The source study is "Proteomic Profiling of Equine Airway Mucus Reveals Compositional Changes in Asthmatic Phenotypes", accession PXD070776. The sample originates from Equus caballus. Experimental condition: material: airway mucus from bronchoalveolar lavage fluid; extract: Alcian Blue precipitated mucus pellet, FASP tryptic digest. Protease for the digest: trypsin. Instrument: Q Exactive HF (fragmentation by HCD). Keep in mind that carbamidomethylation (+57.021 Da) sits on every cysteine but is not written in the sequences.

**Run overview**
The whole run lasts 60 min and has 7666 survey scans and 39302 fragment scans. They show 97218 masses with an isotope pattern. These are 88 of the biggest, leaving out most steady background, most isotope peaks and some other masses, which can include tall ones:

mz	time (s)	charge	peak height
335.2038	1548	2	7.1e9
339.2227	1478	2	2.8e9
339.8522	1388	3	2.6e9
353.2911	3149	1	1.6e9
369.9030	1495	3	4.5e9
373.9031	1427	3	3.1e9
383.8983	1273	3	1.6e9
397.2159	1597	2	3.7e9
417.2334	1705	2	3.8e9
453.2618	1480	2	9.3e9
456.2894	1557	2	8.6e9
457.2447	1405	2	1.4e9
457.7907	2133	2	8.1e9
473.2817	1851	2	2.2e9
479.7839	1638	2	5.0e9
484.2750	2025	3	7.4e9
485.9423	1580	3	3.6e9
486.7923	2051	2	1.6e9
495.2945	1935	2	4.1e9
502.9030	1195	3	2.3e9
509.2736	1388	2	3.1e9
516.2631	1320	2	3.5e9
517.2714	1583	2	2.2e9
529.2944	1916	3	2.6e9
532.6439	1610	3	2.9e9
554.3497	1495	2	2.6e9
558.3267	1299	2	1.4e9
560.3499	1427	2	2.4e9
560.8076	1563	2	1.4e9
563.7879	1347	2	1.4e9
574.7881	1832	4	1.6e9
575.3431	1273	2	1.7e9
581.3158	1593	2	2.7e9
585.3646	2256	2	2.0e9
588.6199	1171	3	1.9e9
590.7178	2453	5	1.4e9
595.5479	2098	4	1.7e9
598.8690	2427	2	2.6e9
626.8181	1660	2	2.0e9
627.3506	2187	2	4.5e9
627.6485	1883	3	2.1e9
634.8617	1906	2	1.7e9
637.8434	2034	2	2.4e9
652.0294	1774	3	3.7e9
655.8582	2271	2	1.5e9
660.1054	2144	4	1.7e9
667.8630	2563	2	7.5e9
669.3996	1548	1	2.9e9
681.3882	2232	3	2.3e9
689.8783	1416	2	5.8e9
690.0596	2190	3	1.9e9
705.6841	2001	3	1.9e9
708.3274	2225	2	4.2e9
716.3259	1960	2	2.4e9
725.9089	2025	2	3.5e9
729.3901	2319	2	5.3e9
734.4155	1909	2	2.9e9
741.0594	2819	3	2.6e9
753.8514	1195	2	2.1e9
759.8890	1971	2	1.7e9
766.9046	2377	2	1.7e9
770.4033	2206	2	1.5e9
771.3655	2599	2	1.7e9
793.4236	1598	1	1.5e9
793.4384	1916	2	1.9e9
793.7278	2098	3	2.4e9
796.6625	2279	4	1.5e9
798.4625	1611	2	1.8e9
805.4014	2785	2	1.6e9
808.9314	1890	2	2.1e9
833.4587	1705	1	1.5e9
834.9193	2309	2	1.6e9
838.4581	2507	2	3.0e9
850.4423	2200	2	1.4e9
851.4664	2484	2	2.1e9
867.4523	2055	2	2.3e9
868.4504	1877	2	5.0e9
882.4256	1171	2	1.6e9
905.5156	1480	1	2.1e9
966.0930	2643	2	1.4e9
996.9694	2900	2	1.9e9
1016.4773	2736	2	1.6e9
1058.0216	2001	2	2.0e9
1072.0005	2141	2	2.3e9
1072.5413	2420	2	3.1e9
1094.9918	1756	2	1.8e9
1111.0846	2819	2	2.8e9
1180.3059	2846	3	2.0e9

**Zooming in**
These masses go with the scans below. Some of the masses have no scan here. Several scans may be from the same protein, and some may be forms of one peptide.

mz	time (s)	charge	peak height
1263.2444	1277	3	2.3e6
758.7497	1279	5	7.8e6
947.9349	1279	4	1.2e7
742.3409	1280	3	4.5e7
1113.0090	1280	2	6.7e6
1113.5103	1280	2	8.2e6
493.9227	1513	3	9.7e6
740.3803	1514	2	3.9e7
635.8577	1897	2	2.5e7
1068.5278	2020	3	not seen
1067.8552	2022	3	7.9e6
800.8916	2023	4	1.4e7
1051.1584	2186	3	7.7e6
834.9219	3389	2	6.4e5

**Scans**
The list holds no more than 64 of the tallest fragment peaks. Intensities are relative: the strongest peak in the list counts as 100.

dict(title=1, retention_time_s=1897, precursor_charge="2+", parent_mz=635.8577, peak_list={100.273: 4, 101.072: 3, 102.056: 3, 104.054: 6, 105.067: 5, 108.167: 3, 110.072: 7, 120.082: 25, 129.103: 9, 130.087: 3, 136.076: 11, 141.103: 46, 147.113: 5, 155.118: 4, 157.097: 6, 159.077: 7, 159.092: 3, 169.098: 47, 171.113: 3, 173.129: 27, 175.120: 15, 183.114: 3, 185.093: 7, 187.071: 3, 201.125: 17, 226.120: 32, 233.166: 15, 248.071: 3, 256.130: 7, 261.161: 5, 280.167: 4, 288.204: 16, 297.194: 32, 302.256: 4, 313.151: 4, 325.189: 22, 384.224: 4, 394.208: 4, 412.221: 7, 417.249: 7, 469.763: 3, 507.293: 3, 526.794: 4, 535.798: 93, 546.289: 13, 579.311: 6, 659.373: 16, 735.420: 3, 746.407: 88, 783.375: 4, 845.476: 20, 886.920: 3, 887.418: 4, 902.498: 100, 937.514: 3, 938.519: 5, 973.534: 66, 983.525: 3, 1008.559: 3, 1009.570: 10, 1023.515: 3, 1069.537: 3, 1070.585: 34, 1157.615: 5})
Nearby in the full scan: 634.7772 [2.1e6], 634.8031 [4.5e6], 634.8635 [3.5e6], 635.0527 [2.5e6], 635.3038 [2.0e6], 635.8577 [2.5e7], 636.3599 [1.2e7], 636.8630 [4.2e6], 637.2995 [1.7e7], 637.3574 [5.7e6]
Fragment matches: 175.120 y1 +R; 288.204 y2 +L; 417.249 y3 +E; 546.289 y4 +E; 659.373 y5 +L; 746.407 y6 +S; 845.476 y7 +V; 902.498 y8 +G; 973.534 y9 +A; 1070.585 y10 +P; 535.798 y10++; 1157.615 y11 +S; 579.311 y11++; 201.125 b2 +LS; 526.794 y10-H2O++; 183.114 b2-H2O; 280.167 b3-H2O; 507.293 b6-H2O; 173.129 a2; 129.103 internal GV-CO; 141.103 internal PA-CO; 157.097 internal GV; 169.098 internal PA; 185.093 internal SP; 226.120 internal PAG; 256.130 internal SPA; 313.151 internal SPAG; 325.189 internal PAGV; 412.221 internal PAGVS; 102.056 imm E
Best match: LSPAGVSLEELR
Match probability: 99%
From: Lymphocyte specific protein 1 (LSP1, A0A9L0SA76)

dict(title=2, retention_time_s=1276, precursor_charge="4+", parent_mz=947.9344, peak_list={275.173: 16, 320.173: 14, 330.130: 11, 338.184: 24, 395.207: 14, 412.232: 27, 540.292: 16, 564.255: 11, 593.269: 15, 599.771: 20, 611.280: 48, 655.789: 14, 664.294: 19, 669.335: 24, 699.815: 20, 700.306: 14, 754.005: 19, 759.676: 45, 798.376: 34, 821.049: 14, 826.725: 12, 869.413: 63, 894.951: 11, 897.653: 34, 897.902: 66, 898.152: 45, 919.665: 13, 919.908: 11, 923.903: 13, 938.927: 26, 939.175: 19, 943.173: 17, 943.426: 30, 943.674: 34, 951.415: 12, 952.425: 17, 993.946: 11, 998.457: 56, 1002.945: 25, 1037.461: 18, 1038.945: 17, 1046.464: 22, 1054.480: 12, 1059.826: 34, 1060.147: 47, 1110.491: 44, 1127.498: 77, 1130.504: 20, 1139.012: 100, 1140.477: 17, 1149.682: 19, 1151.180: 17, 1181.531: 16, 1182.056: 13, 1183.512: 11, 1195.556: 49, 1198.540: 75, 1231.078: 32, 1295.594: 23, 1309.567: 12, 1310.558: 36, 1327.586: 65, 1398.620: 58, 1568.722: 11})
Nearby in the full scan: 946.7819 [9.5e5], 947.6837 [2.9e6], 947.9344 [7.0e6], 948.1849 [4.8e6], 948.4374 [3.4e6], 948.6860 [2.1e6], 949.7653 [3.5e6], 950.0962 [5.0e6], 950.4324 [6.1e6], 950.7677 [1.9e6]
Fragment matches: 275.173 y2 +QK; 412.232 y3 +H; 540.292 y4 +Q; 669.335 y5 +E; 798.376 y6 +E; 869.413 y7 +A; 998.457 y8 +E; 1127.498 y9 +E; 564.255 y9++; 1198.540 y10 +A; 599.771 y10++; 1327.586 y11 +E; 664.294 y11++; 1398.620 y12 +A; 699.815 y12++; 1568.722 y14 +GL; 826.725 y23+++; 1059.826 y29+++; 897.653 y33++++; 338.184 b3 +LSH; 395.207 b4 +G; 611.280 b6 +SE; 951.415 b9 +PQD; 1310.558 b12 +ETE; 655.789 b12++; 952.425 b18++; 1002.945 b19++ +T; 1046.464 b20++ +S; 1110.491 b21++ +Q; 1139.012 b22++ +G; 759.676 b22+++; 1195.556 b23++ +L; 1231.078 b24++ +A; 821.049 b24+++; 1295.594 b25++ +E; 1309.567 y11-H2O; 1182.056 y22-H2O++; 320.173 b3-H2O; 593.269 b6-H2O; 993.946 b19-H2O++; 1037.461 b20-H2O++; 1130.504 b22-NH3++; 943.173 p-H2O++++; 943.426 p-NH3++++; 330.130 internal EAE; 897.902 y33++++ iso1; 898.152 y33++++ iso2; 943.674 p-NH3++++ iso1
Best match: LSHGSEPQDETEPRGPEGTSQGLAEAEEAEEQHQK as its M+1 isotope
Match probability: 99%
From: Lymphocyte specific protein 1 (LSP1, A0A9L0SA76)

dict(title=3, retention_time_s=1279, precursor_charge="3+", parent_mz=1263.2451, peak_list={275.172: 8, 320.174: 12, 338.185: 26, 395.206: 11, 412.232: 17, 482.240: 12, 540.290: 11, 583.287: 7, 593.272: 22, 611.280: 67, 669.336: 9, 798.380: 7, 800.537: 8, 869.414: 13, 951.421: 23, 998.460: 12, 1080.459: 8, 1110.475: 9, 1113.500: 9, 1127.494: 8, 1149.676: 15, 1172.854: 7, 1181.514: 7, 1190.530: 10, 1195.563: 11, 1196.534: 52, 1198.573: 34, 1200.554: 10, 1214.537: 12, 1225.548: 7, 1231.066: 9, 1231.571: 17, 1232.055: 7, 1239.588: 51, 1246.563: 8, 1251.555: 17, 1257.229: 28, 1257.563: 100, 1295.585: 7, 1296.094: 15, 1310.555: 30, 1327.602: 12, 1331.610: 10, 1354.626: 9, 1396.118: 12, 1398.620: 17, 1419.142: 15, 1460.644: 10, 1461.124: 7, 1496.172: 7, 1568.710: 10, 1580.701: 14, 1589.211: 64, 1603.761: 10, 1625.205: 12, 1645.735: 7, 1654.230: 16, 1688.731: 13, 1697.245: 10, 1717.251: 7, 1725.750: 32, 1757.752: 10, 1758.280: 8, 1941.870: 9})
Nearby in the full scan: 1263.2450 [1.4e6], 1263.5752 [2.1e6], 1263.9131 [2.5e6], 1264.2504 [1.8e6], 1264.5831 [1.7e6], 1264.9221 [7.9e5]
Fragment matches: 275.172 y2 +QK; 412.232 y3 +H; 540.290 y4 +Q; 669.336 y5 +E; 798.380 y6 +E; 869.414 y7 +A; 998.460 y8 +E; 1127.494 y9 +E; 1327.602 y11 +EA; 1398.620 y12 +A; 1568.710 y14 +GL; 1941.870 y18; 1239.588 y23++; 1354.626 y25++ +TE; 1419.142 y26++ +E; 1589.211 y29++ +PQD; 1697.245 y31++ +SE; 1725.750 y32++ +G; 1196.534 y33+++ +H; 1225.548 y34+++ +S; 338.185 b3 +LSH; 395.206 b4 +G; 482.240 b5 +S; 611.280 b6 +E; 951.421 b9 +PQD; 1080.459 b10 +E; 1181.514 b11 +T; 1310.555 b12 +E; 1110.475 b21++; 1195.563 b23++ +GL; 1231.066 b24++ +A; 1295.585 b25++ +E; 1688.731 b32++; 1580.701 y29-NH3++; 1717.251 y32-NH3++; 320.174 b3-H2O; 593.272 b6-H2O; 583.287 a6; 1257.229 p-H2O+++; 1257.563 p-NH3+++; 1231.571 b24++ iso1; 1296.094 b25++ iso1
Best match: LSHGSEPQDETEPRGPEGTSQGLAEAEEAEEQHQK
Match probability: 99%
From: Lymphocyte specific protein 1 (LSP1, A0A9L0SA76)

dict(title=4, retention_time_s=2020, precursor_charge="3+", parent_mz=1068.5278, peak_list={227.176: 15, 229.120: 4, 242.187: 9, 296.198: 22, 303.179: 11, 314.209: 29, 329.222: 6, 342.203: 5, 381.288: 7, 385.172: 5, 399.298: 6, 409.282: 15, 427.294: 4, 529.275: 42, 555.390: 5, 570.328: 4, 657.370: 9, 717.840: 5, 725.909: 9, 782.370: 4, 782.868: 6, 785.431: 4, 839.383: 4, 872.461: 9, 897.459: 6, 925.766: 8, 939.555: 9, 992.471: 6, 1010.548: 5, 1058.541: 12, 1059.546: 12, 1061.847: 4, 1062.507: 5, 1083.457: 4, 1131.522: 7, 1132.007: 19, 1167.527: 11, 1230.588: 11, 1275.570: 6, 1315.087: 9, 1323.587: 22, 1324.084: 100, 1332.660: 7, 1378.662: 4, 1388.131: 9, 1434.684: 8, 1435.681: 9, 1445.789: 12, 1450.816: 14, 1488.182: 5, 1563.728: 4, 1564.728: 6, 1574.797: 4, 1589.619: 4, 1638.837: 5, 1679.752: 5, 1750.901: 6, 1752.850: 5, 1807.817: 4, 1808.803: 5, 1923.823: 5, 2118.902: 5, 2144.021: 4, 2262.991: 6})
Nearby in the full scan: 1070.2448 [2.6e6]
Fragment matches: 303.179 y2 +QR; 529.275 y4 +PE; 657.370 y5 +K; 785.431 y6 +Q; 872.461 y7 +S; 1058.541 y8 +W; 1230.588 y10 +GD; 1434.684 y12 +GF; 717.840 y12++; 1563.728 y13 +E; 782.370 y13++; 1323.587 y23++; 227.176 b2 +LL; 314.209 b3 +S; 427.294 b4 +L; 555.390 b5 +K; 939.555 b9; 1315.087 y23-NH3++; 296.198 b3-H2O; 409.282 b4-H2O; 399.298 a4; 1061.847 p-NH3+++; 229.120 internal LD; 242.187 internal LK; 329.222 internal SLK; 385.172 internal PSEA; 782.868 y13++ iso1; 1059.546 y8 iso1; 1324.084 y23++ iso1; 1435.681 y12 iso1; 1564.728 y13 iso1
Best match: LLSLKPSEAPELDEDEGFGDWSQKPEQR as its M+3 isotope
Match probability: 99%
From: Lymphocyte specific protein 1 (LSP1, A0A9L0SA76)

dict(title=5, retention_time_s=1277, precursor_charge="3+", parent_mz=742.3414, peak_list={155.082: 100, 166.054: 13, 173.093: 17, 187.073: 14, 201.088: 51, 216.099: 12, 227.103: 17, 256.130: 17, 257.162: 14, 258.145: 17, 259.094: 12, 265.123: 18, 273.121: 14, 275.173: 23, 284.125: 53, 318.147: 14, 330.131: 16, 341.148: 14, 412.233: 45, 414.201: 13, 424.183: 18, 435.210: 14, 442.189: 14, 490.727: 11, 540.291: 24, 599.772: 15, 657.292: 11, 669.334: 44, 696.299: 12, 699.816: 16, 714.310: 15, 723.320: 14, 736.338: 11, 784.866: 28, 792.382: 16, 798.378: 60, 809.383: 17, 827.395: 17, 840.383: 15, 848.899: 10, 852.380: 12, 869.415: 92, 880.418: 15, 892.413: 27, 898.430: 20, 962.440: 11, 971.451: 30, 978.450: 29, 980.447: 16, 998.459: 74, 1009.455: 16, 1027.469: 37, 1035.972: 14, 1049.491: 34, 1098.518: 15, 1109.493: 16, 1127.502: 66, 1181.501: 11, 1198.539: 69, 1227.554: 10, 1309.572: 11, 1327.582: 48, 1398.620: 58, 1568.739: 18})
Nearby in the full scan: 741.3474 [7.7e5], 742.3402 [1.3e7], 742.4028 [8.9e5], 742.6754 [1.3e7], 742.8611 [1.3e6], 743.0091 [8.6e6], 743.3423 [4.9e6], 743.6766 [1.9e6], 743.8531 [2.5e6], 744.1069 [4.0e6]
Compared with scan 3, the neutral mass is about 1562.71 Da lighter. Shared peaks include scan 3's y5, y6, y7, y8, y9, y11, y12 and y14.
Fragment matches: 275.173 y2 +QK; 412.233 y3 +H; 540.291 y4 +Q; 669.334 y5 +E; 798.378 y6 +E; 869.415 y7 +A; 435.210 y7++; 998.459 y8 +E; 1127.502 y9 +E; 1198.539 y10 +A; 599.772 y10++; 1327.582 y11 +E; 1398.620 y12 +A; 699.816 y12++; 1568.739 y14 +GL; 784.866 y14++; 848.899 y15++ +Q; 892.413 y16++ +S; 971.451 y18++ +GT; 1035.972 y19++ +E; 155.082 b2 +GP; 284.125 b3 +E; 341.148 b4 +G; 657.292 b7 +TSQ; 714.310 b8 +G; 827.395 b9 +L; 898.430 b10 +A; 1027.469 b11 +E; 1098.518 b12 +A; 1227.554 b13 +E; 257.162 y2-H2O; 258.145 y2-NH3; 980.447 y8-H2O; 490.727 y8-H2O++; 1109.493 y9-H2O; 1309.572 y11-H2O; 840.383 y15-NH3++; 962.440 y18-H2O++; 424.183 b5-H2O; 696.299 b8-H2O; 809.383 b9-H2O; 880.418 b10-H2O; 1009.455 b11-H2O; 256.130 a3; 736.338 p-H2O+++; 173.093 internal AE-CO; 187.073 internal EG; 201.088 internal AE; 216.099 internal SQ; 227.103 internal PE; 259.094 internal EE; 273.121 internal SQG; 330.131 internal EAE
Best match: GPEGTSQGLAEAEEAEEQHQK
Match probability: 95%
Lower-ranked matches: PGEGTSQGLAEAEEAEEQHQK [5%]
The peaks leave doubt about the order of one residue pair.
From: Lymphocyte specific protein 1 (LSP1, A0A9L0SA76)

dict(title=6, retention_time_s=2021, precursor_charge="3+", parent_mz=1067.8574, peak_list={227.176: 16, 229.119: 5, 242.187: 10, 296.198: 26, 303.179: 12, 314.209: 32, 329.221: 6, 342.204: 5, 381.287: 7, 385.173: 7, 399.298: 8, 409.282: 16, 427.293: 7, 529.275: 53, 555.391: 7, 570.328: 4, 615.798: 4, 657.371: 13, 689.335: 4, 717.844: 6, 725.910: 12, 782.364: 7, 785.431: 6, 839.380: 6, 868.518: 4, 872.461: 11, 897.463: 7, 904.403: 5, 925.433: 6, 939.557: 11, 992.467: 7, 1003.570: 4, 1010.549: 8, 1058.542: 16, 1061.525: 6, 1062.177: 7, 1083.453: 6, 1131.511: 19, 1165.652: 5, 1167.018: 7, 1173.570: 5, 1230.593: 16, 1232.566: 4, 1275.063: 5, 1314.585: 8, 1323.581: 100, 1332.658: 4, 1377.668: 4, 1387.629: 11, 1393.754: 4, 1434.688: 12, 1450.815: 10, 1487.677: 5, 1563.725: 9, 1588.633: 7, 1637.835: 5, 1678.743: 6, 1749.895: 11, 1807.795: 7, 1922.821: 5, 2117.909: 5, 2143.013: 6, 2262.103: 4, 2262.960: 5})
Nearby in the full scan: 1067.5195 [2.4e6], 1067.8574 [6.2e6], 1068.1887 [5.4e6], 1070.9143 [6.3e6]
Fragment matches: 303.179 y2 +QR; 529.275 y4 +PE; 657.371 y5 +K; 785.431 y6 +Q; 872.461 y7 +S; 1058.542 y8 +W; 1173.570 y9 +D; 1230.593 y10 +G; 615.798 y10++; 1377.668 y11 +F; 689.335 y11++; 1434.688 y12 +G; 717.844 y12++; 1563.725 y13 +E; 782.364 y13++; 1678.743 y14 +D; 1807.795 y15 +E; 904.403 y15++; 1922.821 y16 +D; 1131.511 y19++ +PEL; 1167.018 y20++ +A; 1275.063 y22++ +SE; 1323.581 y23++ +P; 1387.629 y24++ +K; 227.176 b2 +LL; 314.209 b3 +S; 427.293 b4 +L; 555.391 b5 +K; 868.518 b8 +PSE; 939.557 b9 +A; 1165.652 b11 +PE; 1393.754 b13 +LD; 1637.835 b15 +ED; 2143.013 b20; 1314.585 y23-H2O++; 296.198 b3-H2O; 409.282 b4-H2O; 399.298 a4; 1061.525 p-H2O+++; 229.119 internal LD; 242.187 internal LK; 329.221 internal SLK; 385.173 internal PSEA
Best match: LLSLKPSEAPELDEDEGFGDWSQKPEQR as its M+1 isotope
Match probability: 99%
From: Lymphocyte specific protein 1 (LSP1, A0A9L0SA76)

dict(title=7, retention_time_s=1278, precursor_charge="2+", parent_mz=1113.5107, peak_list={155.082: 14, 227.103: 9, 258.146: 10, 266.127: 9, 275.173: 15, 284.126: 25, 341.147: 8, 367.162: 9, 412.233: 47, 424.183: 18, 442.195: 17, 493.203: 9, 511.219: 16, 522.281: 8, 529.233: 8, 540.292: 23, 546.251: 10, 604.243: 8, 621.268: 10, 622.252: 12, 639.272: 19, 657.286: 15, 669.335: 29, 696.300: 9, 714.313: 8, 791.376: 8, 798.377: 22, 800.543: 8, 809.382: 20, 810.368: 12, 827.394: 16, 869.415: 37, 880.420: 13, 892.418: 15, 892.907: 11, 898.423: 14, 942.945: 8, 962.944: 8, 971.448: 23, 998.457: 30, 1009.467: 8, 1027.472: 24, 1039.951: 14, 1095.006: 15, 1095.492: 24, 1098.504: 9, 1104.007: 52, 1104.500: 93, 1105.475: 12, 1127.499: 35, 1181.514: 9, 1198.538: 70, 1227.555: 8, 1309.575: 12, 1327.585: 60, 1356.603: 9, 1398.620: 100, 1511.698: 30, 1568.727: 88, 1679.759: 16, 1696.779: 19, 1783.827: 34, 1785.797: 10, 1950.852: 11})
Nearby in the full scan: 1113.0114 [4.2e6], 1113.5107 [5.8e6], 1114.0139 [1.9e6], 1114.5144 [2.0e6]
Fragment matches: 275.173 y2 +QK; 412.233 y3 +H; 540.292 y4 +Q; 669.335 y5 +E; 798.377 y6 +E; 869.415 y7 +A; 998.457 y8 +E; 1127.499 y9 +E; 1198.538 y10 +A; 1327.585 y11 +E; 1398.620 y12 +A; 1511.698 y13 +L; 1568.727 y14 +G; 1696.779 y15 +Q; 1783.827 y16 +S; 892.418 y16++; 942.945 y17++ +T; 971.448 y18++ +G; 155.082 b2 +GP; 284.126 b3 +E; 341.147 b4 +G; 442.195 b5 +T; 529.233 b6 +S; 657.286 b7 +Q; 714.313 b8 +G; 827.394 b9 +L; 898.423 b10 +A; 1027.472 b11 +E; 1098.504 b12 +A; 1227.555 b13 +E; 1356.603 b14 +E; 1950.852 b19; 1039.951 b20++ +Q; 258.146 y2-NH3; 522.281 y4-H2O; 1181.514 y10-NH3; 1309.575 y11-H2O; 1679.759 y15-NH3; 962.944 y18-NH3++; 424.183 b5-H2O; 511.219 b6-H2O; 639.272 b7-H2O; 696.300 b8-H2O; 809.382 b9-H2O; 810.368 b9-NH3; 880.420 b10-H2O; 1009.467 b11-H2O; 1104.007 p-H2O++; 1104.500 p-NH3++; 227.103 internal PE; 266.127 internal QH
Best match: GPEGTSQGLAEAEEAEEQHQK as its M+1 isotope
Match probability: 99%
From: Lymphocyte specific protein 1 (LSP1, A0A9L0SA76)

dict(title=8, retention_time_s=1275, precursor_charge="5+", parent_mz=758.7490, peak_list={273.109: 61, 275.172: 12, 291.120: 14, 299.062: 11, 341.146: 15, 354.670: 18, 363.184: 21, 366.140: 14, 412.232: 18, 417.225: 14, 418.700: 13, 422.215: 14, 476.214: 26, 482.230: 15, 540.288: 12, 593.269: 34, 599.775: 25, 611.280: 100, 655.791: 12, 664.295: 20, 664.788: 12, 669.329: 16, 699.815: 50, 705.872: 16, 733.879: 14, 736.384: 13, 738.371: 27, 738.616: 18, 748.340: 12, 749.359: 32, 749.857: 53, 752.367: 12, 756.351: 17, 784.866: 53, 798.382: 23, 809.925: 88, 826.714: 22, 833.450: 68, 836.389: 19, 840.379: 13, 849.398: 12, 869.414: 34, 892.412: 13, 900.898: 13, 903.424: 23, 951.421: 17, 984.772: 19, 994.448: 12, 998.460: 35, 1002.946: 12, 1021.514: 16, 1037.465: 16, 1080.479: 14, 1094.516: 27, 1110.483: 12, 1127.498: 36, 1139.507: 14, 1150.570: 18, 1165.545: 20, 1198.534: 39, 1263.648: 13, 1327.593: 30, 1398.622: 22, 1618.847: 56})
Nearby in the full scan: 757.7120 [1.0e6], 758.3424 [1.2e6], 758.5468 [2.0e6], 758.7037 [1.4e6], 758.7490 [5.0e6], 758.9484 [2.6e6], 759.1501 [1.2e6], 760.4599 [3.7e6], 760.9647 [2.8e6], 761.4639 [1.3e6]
Fragment matches: 275.172 y2 +QK; 412.232 y3 +H; 540.288 y4 +Q; 669.329 y5 +E; 798.382 y6 +E; 869.414 y7 +A; 998.460 y8 +E; 1127.498 y9 +E; 1198.534 y10 +A; 599.775 y10++; 1327.593 y11 +E; 664.295 y11++; 1398.622 y12 +A; 699.815 y12++; 756.351 y13++ +L; 784.866 y14++ +G; 892.412 y16++ +SQ; 826.714 y23+++; 903.424 y25+++ +TE; 984.772 y27+++ +DE; 482.230 b5; 611.280 b6 +E; 354.670 b7++ +P; 836.389 b8 +Q; 418.700 b8++; 951.421 b9 +D; 476.214 b9++; 1080.479 b10 +E; 655.791 b12++ +TE; 1002.946 b19++; 1110.483 b21++ +SQ; 840.379 y15-NH3++; 593.269 b6-H2O; 994.448 b19-NH3++; 1037.465 b20-H2O++; 341.146 internal PQD
Best match: LSHGSEPQDETEPRGPEGTSQGLAEAEEAEEQHQK as its M+2 isotope
Match probability: 98%
From: Lymphocyte specific protein 1 (LSP1, A0A9L0SA76)

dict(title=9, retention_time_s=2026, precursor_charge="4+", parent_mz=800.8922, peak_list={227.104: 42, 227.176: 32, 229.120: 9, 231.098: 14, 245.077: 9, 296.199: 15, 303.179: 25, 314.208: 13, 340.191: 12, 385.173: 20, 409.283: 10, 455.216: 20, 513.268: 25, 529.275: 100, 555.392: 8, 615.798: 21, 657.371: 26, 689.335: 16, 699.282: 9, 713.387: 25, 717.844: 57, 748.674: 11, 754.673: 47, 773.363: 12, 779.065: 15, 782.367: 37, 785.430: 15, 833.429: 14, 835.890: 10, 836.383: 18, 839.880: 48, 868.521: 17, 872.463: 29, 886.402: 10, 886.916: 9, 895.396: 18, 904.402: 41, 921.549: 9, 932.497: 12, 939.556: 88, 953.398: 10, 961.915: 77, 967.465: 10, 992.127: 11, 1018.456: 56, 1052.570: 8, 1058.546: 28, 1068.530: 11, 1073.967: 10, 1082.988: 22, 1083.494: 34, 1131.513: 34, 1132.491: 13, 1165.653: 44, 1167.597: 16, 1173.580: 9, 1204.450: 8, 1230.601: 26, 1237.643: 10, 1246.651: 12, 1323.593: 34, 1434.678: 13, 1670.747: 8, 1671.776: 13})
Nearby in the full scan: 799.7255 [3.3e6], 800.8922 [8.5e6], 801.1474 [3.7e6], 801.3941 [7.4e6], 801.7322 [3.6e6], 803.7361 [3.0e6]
Fragment matches: 303.179 y2 +QR; 529.275 y4 +PE; 657.371 y5 +K; 785.430 y6 +Q; 872.463 y7 +S; 1058.546 y8 +W; 1173.580 y9 +D; 1230.601 y10 +G; 615.798 y10++; 689.335 y11++ +F; 1434.678 y12 +G; 717.844 y12++; 782.367 y13++ +E; 839.880 y14++ +D; 904.402 y15++ +E; 961.915 y16++ +D; 1018.456 y17++ +L; 1082.988 y18++ +E; 1131.513 y19++ +P; 754.673 y19+++; 1323.593 y23++; 992.127 y26+++ +SLK; 227.176 b2 +LL; 314.208 b3 +S; 555.392 b5 +LK; 868.521 b8 +PSE; 939.556 b9 +A; 1165.653 b11 +PE; 773.363 y13-H2O++; 895.396 y15-H2O++; 953.398 y16-NH3++; 1073.967 y18-H2O++; 296.199 b3-H2O; 409.283 b4-H2O; 921.549 b9-H2O; 227.104 internal PE; 229.120 internal LD; 245.077 internal DE; 340.191 internal PEL; 385.173 internal PSEA; 455.216 internal PELD; 699.282 internal PELDED; 1083.494 y18++ iso1
Best match: LLSLKPSEAPELDEDEGFGDWSQKPEQR
Match probability: 99%
From: Lymphocyte specific protein 1 (LSP1, A0A9L0SA76)

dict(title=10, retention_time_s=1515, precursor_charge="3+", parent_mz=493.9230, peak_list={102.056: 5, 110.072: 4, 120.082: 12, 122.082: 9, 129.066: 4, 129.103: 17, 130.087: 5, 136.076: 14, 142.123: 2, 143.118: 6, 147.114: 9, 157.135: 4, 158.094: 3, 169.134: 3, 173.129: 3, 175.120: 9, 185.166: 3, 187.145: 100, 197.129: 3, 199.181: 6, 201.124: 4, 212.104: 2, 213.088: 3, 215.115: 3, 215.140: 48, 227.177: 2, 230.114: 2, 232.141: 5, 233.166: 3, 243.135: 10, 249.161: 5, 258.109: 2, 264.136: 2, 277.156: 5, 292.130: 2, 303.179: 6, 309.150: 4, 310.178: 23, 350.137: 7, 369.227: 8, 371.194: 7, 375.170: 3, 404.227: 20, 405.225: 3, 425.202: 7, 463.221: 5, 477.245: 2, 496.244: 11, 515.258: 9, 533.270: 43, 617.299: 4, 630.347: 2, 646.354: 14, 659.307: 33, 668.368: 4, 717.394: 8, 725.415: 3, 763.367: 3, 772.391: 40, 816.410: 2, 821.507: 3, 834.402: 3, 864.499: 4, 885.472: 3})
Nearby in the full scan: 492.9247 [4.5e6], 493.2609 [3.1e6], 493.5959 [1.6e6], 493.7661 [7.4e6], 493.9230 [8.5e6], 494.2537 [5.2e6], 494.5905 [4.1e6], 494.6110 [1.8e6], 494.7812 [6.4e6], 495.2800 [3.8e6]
Fragment matches: 175.120 y1 +R; 232.141 y2 +G; 303.179 y3 +A; 404.227 y4 +T; 533.270 y5 +E; 646.354 y6 +I; 717.394 y7 +A; 243.135 b2 +LE; 371.194 b3 +Q; 763.367 b6 +YTQ; 834.402 b7 +A; 158.094 y1-NH3; 215.115 y2-NH3; 515.258 y5-H2O; 617.299 b5-H2O; 215.140 a2; 212.104 internal TAG-H2O; 230.114 internal TAG; 102.056 imm E; 136.076 imm Y
Best match: LEQYTQAIETAGR
Match probability: 99%
From: Lymphocyte specific protein 1 (LSP1, A0A9L0SA76)

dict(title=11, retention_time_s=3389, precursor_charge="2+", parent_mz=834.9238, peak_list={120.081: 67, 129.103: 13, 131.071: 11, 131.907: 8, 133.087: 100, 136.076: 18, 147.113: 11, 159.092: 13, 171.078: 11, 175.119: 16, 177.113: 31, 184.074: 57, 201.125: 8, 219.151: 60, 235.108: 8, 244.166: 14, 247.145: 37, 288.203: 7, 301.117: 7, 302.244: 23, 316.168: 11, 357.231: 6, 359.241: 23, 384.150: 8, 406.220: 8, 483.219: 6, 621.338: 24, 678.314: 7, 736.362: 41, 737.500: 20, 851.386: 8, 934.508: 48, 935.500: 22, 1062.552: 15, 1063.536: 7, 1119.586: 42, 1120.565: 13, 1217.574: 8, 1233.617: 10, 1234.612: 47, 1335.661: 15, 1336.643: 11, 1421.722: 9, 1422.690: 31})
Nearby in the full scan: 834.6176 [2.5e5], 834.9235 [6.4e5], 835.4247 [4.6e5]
Fragment matches: none made
Best match: none found

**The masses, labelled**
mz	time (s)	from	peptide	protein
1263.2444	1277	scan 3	LSHGSEPQDETEPRGPEGTSQGLAEAEEAEEQHQK	LSP1
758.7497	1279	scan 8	LSHGSEPQDETEPRGPEGTSQGLAEAEEAEEQHQK as its M+2 isotope	LSP1
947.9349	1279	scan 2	LSHGSEPQDETEPRGPEGTSQGLAEAEEAEEQHQK as its M+1 isotope	LSP1
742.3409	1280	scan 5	GPEGTSQGLAEAEEAEEQHQK	LSP1
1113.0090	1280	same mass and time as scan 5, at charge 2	GPEGTSQGLAEAEEAEEQHQK	LSP1
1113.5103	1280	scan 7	GPEGTSQGLAEAEEAEEQHQK as its M+1 isotope	LSP1
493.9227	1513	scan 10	LEQYTQAIETAGR	LSP1
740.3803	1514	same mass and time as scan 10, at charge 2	LEQYTQAIETAGR	LSP1
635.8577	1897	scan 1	LSPAGVSLEELR	LSP1
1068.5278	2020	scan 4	LLSLKPSEAPELDEDEGFGDWSQKPEQR as its M+3 isotope	LSP1
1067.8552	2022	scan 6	LLSLKPSEAPELDEDEGFGDWSQKPEQR as its M+1 isotope	LSP1
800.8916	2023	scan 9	LLSLKPSEAPELDEDEGFGDWSQKPEQR	LSP1
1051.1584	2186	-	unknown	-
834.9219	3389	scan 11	unknown	-

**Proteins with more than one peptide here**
- Scans 1, 2, 3, 4, 5, 6, 7, 8, 9 and 10: 5 peptides of Lymphocyte specific protein 1 (LSP1, A0A9L0SA76). These scans cover residues 261-288, 331-377 and 439-451 of its 547 residues.